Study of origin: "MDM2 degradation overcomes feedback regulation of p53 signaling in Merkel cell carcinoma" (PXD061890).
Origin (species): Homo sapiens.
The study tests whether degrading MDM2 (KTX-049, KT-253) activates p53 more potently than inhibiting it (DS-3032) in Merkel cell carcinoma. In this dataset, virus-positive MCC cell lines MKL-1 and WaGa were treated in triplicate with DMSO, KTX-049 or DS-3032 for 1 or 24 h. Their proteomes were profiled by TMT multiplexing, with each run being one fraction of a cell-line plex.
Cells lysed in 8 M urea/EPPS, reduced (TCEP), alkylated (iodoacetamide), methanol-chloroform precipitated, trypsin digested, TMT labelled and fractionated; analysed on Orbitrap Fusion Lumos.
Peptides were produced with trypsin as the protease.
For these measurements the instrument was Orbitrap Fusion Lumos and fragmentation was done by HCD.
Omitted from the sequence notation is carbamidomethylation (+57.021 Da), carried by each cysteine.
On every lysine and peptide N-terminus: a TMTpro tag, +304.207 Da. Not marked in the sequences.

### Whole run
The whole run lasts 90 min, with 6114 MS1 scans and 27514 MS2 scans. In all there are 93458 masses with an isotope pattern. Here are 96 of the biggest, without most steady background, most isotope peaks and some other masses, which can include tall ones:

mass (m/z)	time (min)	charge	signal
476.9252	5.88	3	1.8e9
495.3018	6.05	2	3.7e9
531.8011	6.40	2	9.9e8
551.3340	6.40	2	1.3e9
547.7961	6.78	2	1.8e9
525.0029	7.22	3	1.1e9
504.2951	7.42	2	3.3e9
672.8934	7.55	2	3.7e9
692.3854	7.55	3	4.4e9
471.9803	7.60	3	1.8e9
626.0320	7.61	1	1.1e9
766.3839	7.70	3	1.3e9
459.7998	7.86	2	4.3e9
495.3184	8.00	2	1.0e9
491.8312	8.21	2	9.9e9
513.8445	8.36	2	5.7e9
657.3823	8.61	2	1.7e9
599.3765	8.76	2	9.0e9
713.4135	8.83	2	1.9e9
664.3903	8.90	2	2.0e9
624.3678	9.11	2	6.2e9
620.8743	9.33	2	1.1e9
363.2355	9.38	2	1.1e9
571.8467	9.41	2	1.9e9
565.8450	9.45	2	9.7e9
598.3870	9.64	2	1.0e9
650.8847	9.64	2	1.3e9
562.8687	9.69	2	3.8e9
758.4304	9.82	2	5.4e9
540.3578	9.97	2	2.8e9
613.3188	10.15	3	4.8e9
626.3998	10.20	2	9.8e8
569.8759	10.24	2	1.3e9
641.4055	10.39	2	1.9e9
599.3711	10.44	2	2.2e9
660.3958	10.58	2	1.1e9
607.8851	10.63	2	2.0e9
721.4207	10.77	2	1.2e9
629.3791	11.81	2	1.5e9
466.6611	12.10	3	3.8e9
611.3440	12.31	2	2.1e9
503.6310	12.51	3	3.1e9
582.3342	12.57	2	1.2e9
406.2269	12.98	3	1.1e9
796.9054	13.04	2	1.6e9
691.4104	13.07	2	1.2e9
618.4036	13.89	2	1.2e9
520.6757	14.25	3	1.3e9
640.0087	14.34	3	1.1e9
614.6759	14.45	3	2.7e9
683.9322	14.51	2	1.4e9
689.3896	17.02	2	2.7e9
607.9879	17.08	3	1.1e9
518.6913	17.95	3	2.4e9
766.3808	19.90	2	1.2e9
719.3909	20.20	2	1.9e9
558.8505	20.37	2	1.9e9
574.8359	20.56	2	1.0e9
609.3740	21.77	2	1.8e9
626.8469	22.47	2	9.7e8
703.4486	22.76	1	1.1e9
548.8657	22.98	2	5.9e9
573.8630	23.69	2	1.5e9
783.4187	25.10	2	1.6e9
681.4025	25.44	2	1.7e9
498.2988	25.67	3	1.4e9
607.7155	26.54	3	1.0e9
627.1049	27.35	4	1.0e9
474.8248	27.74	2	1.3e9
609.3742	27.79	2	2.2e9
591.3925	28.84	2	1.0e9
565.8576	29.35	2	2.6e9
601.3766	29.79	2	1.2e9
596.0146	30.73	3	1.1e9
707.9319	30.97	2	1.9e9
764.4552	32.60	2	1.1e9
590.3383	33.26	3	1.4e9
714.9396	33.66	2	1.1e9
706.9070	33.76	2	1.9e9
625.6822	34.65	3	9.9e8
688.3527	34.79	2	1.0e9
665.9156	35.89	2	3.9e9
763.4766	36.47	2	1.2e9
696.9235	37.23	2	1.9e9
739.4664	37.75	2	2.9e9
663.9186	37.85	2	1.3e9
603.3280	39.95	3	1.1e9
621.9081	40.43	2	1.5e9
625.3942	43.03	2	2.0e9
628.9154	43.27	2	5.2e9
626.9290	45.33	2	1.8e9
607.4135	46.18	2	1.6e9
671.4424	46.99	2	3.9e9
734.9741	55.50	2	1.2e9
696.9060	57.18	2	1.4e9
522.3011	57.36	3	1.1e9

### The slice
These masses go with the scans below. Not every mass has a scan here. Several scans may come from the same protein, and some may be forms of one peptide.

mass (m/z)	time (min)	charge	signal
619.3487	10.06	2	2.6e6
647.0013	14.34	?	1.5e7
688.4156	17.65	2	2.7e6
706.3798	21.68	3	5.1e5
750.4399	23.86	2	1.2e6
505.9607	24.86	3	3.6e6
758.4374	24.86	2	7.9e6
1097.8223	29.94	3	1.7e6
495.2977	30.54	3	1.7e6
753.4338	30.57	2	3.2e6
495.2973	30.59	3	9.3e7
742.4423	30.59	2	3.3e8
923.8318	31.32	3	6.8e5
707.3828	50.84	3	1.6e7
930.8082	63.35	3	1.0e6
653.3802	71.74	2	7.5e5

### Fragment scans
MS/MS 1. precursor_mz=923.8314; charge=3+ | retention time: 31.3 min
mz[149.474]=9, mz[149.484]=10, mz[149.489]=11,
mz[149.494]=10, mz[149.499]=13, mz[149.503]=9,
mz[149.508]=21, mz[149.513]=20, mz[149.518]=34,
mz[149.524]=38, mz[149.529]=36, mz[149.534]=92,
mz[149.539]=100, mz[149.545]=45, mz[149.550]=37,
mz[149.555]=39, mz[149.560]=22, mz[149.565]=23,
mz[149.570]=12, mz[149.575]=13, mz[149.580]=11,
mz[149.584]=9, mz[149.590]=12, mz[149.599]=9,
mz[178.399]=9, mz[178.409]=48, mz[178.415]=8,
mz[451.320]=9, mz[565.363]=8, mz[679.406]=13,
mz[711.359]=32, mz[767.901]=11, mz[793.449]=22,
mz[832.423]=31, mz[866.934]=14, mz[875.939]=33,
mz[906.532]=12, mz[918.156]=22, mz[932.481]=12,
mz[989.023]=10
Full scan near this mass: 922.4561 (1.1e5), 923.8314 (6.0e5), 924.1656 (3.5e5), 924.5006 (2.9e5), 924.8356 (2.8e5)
Labelled peaks: b(13)²⁺ = 875.939, b(10)²⁺ = 711.359, b(12)²⁺ = 832.423, y(4) = 793.449, precursor-NH3³⁺ = 918.156, b(13)-H2O²⁺ = 866.934, y(3) = 679.406, b(14)²⁺ = 932.481, y(5) = 906.532, b(11)²⁺ = 767.901, b(15)²⁺ = 989.023, y(1) = 451.320, y(2) = 565.363
Sequences that fit:
#1 TCRPSTQSAQIESLLNNNK [99%]
Source protein: Alpha-1,6-mannosyl-glycoprotein 2-beta-N-acetylglucosaminyltransferase (MGAT2, Q10469)

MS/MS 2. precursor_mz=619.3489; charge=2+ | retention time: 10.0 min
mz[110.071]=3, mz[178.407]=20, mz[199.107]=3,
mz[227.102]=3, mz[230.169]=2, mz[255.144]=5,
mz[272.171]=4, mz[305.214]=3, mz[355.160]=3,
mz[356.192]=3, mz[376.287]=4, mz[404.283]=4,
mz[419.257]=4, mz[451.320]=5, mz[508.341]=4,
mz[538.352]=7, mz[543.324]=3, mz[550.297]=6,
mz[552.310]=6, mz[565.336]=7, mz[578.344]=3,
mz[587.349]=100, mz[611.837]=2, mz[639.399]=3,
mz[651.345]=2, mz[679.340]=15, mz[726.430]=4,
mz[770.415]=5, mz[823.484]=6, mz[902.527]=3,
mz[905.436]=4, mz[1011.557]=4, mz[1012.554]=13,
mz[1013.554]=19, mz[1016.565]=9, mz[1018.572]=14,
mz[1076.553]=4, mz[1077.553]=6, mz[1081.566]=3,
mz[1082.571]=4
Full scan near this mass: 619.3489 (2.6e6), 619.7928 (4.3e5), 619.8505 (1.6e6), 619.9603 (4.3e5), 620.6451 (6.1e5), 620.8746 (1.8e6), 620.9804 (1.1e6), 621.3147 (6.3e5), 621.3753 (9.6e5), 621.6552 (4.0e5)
Labelled peaks: b(4)-H2O = 587.349, y(2)-NH3 = 255.144, y(8)-CH4SO = 770.415, y(2) = 272.171, b(1) = 404.283, a(1) = 376.287, whole tag = 305.214, b(7)-CH4SO = 902.527, y(3)-NH3 = 356.192
Sequences that fit:
#1 VGGSM(ox)LTPR [90%]
Source protein: Receptor-type tyrosine-protein phosphatase F (PTPRF, P10586)

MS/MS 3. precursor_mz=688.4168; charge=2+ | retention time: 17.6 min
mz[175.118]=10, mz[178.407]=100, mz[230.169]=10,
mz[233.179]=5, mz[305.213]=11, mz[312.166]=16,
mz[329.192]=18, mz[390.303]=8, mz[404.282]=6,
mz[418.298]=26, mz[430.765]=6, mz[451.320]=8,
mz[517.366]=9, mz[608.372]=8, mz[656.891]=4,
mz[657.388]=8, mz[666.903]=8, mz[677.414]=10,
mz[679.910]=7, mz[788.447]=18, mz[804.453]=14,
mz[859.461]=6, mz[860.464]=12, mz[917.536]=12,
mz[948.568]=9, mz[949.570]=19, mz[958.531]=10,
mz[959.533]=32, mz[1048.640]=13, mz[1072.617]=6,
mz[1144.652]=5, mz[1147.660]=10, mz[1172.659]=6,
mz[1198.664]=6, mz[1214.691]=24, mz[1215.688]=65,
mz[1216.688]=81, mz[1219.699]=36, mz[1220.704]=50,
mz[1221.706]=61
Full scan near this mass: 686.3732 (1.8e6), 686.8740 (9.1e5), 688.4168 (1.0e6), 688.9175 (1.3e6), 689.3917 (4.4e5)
Labelled peaks: b(1) = 418.298, y(3) = 329.192, y(3)-NH3 = 312.166, whole tag = 305.213, y(10) = 958.531, y(1) = 175.118, b(2) = 517.366, b(7) = 948.568, a(1) = 390.303, y(9) = 859.461
Sequences that fit:
#1 IVTTTGAVPGR [99%]
Source protein: Receptor-type tyrosine-protein phosphatase F (PTPRF, P10586)

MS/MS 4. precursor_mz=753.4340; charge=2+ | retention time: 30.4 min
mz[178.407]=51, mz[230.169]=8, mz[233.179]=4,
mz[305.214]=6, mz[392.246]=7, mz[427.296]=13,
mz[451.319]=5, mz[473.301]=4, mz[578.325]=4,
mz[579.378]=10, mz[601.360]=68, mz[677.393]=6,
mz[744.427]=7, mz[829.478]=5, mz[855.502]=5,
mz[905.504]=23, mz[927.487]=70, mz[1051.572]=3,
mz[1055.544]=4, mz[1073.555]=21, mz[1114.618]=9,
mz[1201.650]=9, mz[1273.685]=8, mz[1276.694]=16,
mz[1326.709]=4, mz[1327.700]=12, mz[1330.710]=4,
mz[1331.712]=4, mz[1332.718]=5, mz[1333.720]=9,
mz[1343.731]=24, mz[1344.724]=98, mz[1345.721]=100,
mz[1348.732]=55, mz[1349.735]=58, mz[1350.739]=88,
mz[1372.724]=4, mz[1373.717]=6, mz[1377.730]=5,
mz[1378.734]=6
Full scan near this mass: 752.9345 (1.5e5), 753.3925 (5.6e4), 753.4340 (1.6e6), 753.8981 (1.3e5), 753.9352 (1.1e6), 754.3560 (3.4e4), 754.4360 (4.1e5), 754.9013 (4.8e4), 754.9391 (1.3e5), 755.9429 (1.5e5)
Labelled peaks: b(5) = 927.487, y(2) = 579.378, y(6) = 1114.618, precursor-H2O²⁺ = 744.427, b(1) = 392.246, b(3) = 677.393, whole tag = 305.214, y(1) = 451.319, y(4) = 829.478, b(6) = 1055.544, b(2) = 578.325
Sequences that fit:
#1 SWVIDQK, carrying a sodium ion in place of a proton (+21.982 Da) at an undetermined site [40%]
Source protein: Obg-like ATPase 1 (OLA1, Q9NTK5), if the peptide is right

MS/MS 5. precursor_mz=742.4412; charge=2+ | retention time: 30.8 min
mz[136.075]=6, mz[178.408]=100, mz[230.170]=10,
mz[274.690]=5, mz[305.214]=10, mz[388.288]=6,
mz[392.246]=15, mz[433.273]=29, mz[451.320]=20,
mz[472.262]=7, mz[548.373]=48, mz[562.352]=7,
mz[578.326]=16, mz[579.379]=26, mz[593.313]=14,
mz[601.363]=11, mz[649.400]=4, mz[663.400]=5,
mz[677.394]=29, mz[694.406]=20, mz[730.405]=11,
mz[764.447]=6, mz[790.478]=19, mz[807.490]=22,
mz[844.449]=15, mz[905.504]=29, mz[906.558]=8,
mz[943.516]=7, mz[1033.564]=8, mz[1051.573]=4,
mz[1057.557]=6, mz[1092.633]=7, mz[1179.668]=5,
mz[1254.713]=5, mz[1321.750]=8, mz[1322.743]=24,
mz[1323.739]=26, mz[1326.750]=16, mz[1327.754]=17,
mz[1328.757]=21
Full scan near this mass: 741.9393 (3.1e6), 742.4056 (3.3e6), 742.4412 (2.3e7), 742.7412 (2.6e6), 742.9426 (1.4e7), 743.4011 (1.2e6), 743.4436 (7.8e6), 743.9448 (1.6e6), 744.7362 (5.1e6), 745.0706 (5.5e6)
Labelled peaks: b(3) = 677.394, b(5) = 905.504, y(2) = 579.379, y(4) = 807.490, y(1) = 451.320, y(3) = 694.406, b(4) = 790.478, b(2) = 578.326, b(1) = 392.246, whole tag = 305.214, b(6) = 1033.564, y(5) = 906.558, y(2)-NH3 = 562.352, y(6) = 1092.633, a(3) = 649.400
Sequences that fit:
#1 SWVIDQK [99%]
Source protein: Obg-like ATPase 1 (OLA1, Q9NTK5)

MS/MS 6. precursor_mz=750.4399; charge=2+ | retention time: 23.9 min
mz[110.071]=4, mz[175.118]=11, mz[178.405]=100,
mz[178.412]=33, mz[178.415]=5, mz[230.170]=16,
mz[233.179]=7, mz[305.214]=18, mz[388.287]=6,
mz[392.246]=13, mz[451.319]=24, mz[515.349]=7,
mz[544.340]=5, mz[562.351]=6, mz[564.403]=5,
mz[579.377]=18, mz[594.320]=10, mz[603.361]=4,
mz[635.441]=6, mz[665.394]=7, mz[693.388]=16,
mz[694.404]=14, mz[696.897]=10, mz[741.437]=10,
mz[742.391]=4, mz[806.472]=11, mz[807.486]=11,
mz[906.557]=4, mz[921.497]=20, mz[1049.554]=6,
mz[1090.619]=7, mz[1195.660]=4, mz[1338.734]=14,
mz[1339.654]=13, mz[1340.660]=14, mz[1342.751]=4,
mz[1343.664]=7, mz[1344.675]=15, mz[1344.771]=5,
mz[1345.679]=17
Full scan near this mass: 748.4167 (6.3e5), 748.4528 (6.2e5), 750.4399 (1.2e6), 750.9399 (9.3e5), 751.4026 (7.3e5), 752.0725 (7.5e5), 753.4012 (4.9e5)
Relative to scan 5, the neutral mass is about 16.00 Da heavier. Shared peaks include that scan's b(1), y(1), y(2), y(3), y(4) and y(5). Shifted by that mass: that scan's b(2) to 594.320, b(3) to 693.388, b(4) to 806.472, b(5) to 921.497, b(6) to 1049.554.
Labelled peaks: y(1) = 451.319, b(5) = 921.497, y(2) = 579.377, whole tag = 305.214, b(3) = 693.388, y(3) = 694.404, b(1) = 392.246, b(4) = 806.472, y(4) = 807.486, precursor-H2O²⁺ = 741.437, b(2) = 594.320, a(3) = 665.394, y(6)-H2O = 1090.619, b(6) = 1049.554, y(2)-NH3 = 562.351, y(5) = 906.557
Sequences that fit:
#1 SW(ox)VIDQK [90%]
Source protein: Obg-like ATPase 1 (OLA1, Q9NTK5)

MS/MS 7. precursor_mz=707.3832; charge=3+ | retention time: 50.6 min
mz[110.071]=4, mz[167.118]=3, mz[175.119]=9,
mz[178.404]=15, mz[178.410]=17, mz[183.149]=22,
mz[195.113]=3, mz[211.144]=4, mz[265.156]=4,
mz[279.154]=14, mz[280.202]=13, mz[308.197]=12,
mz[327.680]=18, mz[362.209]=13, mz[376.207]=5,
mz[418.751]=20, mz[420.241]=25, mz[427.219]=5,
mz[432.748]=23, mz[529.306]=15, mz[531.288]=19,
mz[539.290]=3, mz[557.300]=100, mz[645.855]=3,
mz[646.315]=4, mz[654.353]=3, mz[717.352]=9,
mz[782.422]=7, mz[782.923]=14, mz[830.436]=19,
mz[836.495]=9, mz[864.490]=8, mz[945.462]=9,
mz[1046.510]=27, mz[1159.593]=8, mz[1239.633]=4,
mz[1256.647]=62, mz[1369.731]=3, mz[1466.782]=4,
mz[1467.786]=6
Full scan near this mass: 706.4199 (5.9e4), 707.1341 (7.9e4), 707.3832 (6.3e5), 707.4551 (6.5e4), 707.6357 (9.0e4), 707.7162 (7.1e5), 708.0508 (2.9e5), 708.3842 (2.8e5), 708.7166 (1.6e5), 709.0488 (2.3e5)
Labelled peaks: b(2) = 557.300, y(11) = 1256.647, y(9) = 1046.510, b(1) = 420.241, b(5)²⁺ = 432.748, int(PI-CO) = 183.149, y(7) = 830.436, y(4) = 531.288, b(3)²⁺ = 327.680, a(2) = 529.306, b(2)²⁺ = 279.154, int(PPI) = 308.197, y(8) = 945.462, a(5) = 836.495, y(1) = 175.119, y(6) = 717.352, y(10) = 1159.593, b(5) = 864.490, y(14)²⁺ = 782.422, y(13) iso1 = 1467.786, int(PITD) = 427.219, b(4)²⁺ = 376.207, int(PI) = 211.144, imm H = 110.071, y(5) = 646.315, y(13) = 1466.782, b(2)-H2O = 539.290, y(12) = 1369.731, b(9)²⁺ = 645.855, int(PP-CO) = 167.118, b(3) = 654.353, int(PP) = 195.113
Sequences that fit:
#1 DHPPIPITDLADNIER [99%]
Source protein: Receptor-type tyrosine-protein phosphatase F (PTPRF, P10586)

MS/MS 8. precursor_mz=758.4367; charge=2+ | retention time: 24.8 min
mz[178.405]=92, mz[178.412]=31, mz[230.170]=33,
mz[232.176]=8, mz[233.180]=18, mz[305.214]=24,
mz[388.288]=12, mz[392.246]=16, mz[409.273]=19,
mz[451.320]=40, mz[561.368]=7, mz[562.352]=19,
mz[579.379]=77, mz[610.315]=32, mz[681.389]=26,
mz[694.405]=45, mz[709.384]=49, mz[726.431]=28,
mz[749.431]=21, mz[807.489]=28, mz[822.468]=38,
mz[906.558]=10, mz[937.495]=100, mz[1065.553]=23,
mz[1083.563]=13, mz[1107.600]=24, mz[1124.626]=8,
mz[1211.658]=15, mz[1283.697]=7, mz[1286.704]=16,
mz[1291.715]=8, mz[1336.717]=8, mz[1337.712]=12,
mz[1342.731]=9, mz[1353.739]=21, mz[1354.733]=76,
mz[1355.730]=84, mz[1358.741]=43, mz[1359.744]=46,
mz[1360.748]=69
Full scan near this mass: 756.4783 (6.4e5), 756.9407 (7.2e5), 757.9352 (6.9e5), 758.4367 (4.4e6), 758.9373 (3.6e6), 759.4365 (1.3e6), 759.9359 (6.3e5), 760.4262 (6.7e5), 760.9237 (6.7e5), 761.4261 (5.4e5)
Relative to scan 5, the neutral mass is about 31.99 Da heavier. The peaks in common include that scan's b(1), y(1), y(2), y(3), y(4) and y(5). Moved by the same mass: scan 5's b(2) to 610.315, b(3) to 709.384, b(4) to 822.468, b(5) to 937.495, b(6) to 1065.553.
Labelled peaks: b(5) = 937.495, y(2) = 579.379, b(3) = 709.384, y(3) = 694.405, y(1) = 451.320, b(4) = 822.468, b(2) = 610.315, y(4) = 807.489, a(3) = 681.389, y(6)-NH3 = 1107.600, whole tag = 305.214, b(6) = 1065.553, precursor-H2O²⁺ = 749.431, y(2)-NH3 = 562.352, b(1) = 392.246, y(5) = 906.558, y(6) = 1124.626, y(2)-H2O = 561.368
Sequences that fit:
#1 SW(diox)VIDQK [90%]
Source protein: Obg-like ATPase 1 (OLA1, Q9NTK5)

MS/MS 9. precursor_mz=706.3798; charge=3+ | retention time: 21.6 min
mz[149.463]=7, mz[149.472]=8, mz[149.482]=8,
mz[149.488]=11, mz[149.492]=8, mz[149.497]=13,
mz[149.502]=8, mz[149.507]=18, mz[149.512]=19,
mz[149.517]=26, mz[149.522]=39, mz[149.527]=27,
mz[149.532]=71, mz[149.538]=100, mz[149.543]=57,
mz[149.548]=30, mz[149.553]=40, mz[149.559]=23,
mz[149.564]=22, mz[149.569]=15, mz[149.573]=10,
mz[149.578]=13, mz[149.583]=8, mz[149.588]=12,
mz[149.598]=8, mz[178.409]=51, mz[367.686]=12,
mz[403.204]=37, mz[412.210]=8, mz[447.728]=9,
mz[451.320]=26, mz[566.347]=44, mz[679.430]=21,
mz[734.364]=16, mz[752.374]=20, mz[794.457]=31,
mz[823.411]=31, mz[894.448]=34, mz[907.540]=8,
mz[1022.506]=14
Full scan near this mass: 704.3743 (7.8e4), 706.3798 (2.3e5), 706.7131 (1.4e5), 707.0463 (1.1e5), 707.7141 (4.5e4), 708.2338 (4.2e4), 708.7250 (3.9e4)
Labelled peaks: y(2) = 566.347, b(7) = 894.448, b(6) = 823.411, y(4) = 794.457, y(1) = 451.320, y(3) = 679.430, b(5) = 752.374, b(5)-H2O = 734.364, b(8) = 1022.506, y(5) = 907.540
Sequences that fit:
#1 SDSGTAAQTSLDIDK [99%]
Source protein: BRCA1-A complex subunit RAP80 (UIMC1, Q96RL1)

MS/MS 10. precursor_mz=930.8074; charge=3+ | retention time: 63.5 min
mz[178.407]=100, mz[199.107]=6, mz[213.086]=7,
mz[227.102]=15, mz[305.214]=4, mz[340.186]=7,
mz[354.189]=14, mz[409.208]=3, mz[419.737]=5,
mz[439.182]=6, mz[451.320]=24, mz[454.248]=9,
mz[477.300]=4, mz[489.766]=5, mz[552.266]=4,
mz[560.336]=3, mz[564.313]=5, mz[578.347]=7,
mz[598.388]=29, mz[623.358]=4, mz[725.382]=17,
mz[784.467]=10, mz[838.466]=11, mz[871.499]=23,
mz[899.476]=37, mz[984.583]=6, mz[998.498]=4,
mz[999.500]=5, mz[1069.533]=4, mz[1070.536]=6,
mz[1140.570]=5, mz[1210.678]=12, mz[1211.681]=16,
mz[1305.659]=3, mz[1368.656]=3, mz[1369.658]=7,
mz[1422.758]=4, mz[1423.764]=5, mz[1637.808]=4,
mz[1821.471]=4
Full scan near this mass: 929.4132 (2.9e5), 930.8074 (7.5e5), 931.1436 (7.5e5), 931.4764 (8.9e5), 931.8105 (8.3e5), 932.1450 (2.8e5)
Labelled peaks: y(2) = 598.388, y(1) = 451.320, y(4) = 871.499, b(4) = 725.382, y(7) iso1 = 1211.681, y(7) = 1210.678, b(5) = 838.466, y(3) = 784.467, b(3) = 578.347, int(PEI) = 340.186, y(5) = 984.583, b(7) iso1 = 1070.536, int(PDPE) = 439.182, y(9) iso1 = 1423.764, b(8) = 1140.570, b(7) = 1069.533, b(6) = 998.498, whole tag = 305.214, b(2) = 477.300, int(PDPEI) = 552.266, y(9) = 1422.758, b(11) = 1368.656, b(3)-H2O = 560.336
Sequences that fit:
#1 TATM(ox)LCAAGGNPDPEISWFK [99%]
Source protein: Receptor-type tyrosine-protein phosphatase F (PTPRF, P10586)

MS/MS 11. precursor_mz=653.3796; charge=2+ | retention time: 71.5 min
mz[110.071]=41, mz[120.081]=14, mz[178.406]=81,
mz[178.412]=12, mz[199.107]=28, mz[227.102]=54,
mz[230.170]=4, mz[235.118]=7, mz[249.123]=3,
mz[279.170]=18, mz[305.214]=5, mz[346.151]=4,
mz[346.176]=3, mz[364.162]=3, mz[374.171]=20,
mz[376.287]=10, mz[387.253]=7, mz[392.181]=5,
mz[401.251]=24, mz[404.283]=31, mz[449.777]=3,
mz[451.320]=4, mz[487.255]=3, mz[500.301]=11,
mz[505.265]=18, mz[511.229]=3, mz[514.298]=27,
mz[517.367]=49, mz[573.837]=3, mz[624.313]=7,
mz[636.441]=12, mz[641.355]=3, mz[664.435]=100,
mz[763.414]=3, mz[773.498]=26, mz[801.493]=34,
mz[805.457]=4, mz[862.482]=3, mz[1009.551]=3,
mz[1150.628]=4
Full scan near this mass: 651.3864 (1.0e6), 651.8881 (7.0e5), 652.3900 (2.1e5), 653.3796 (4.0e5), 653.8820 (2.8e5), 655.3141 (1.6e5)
Labelled peaks: b(3) = 664.435, int(PE) = 227.102, b(2) = 517.367, imm H = 110.071, b(4) = 801.493, b(1) = 404.283, int(PE-CO) = 199.107, b(6)²⁺ = 514.298, a(4) = 773.498, b(4)²⁺ = 401.251, int(PEF) = 374.171, y(4) = 505.265, y(2) = 279.170, imm F = 120.081, a(3) = 636.441, a(1) = 376.287, y(5)-H2O = 624.313, int(HP) = 235.118, whole tag = 305.214, int(HPE-H2O) = 346.151, y(4)-H2O = 487.255, int(HPE) = 364.162, b(5)²⁺ = 449.777, int(FHPE) = 511.229
Sequences that fit:
#1 VIFHPEFL [99%]
Source protein: Glycogen [starch] synthase, muscle (GYS1, P13807)

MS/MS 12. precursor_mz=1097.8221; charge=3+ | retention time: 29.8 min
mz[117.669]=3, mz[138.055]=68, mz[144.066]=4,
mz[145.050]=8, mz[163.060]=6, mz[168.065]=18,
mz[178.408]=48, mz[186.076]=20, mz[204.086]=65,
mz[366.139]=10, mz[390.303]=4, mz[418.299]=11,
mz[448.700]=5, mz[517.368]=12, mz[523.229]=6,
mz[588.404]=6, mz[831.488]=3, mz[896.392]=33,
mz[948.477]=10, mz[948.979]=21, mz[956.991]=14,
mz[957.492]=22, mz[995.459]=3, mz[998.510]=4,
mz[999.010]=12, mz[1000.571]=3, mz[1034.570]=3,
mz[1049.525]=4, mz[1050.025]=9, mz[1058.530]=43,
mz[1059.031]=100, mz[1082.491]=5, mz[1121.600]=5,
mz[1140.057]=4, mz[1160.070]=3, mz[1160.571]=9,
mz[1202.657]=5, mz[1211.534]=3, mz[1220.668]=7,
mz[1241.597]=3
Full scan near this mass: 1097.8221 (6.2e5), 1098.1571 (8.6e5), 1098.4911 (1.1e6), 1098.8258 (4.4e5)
Labelled peaks: Y1²⁺ iso1 = 1059.031, oxonium HexNAc fragment = 138.055, oxonium HexNAc = 204.086, Y1²⁺ = 1058.530, y(7) = 896.392, Y0²⁺ iso1 = 957.492, oxonium HexNAc-H2O = 186.076, oxonium HexNAc-2H2O = 168.065, Y0²⁺ = 956.991, b(2) = 517.368, b(1) = 418.299, oxonium HexHexNAc = 366.139, b(3) = 588.404, y(4) = 523.229, y(7)²⁺ = 448.700, y(9) = 1082.491, oxonium HexNAc fragment = 144.066, a(1) = 390.303, y(8) = 995.459, y(10) = 1211.534, b(5) = 831.488, Y2²⁺ = 1160.070, b(7)-NH3 = 1000.571
Sequences that fit:
#1 LVAN(HexNAc2Hex6)ESVPFETSCR [90%]
Source protein: Transmembrane prolyl 4-hydroxylase (P4HTM, Q9NXG6)

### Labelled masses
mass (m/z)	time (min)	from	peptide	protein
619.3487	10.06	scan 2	VGGSM(ox)LTPR	PTPRF
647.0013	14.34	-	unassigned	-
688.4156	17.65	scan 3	IVTTTGAVPGR	PTPRF
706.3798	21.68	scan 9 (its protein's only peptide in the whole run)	SDSGTAAQTSLDIDK	UIMC1 (rests on one peptide)
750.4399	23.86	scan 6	SW(ox)VIDQK	OLA1
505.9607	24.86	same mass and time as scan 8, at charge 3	SW(diox)VIDQK	OLA1
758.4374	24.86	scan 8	SW(diox)VIDQK	OLA1
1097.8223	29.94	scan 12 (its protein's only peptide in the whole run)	LVAN(HexNAc2Hex6)ESVPFETSCR	P4HTM (rests on one peptide)
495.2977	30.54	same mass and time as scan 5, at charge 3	SWVIDQK	OLA1
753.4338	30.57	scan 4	SWVIDQK and a sodium ion in place of a proton (+21.982 Da), position not fixed by the fragments (only a guess)	OLA1, if the peptide is right
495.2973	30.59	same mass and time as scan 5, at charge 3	SWVIDQK	OLA1
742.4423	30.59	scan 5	SWVIDQK	OLA1
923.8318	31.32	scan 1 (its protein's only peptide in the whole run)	TCRPSTQSAQIESLLNNNK	MGAT2 (rests on one peptide)
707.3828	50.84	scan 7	DHPPIPITDLADNIER	PTPRF
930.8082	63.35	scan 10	TATM(ox)LCAAGGNPDPEISWFK	PTPRF
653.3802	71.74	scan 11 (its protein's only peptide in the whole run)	VIFHPEFL	GYS1 (rests on one peptide)

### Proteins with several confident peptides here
- Scans 2, 3, 7 and 10: 4 peptides of Receptor-type tyrosine-protein phosphatase F (PTPRF, P10586). These scans cover residues 151-170, 813-823, 1142-1150 and 1328-1343 of its 1907 residues.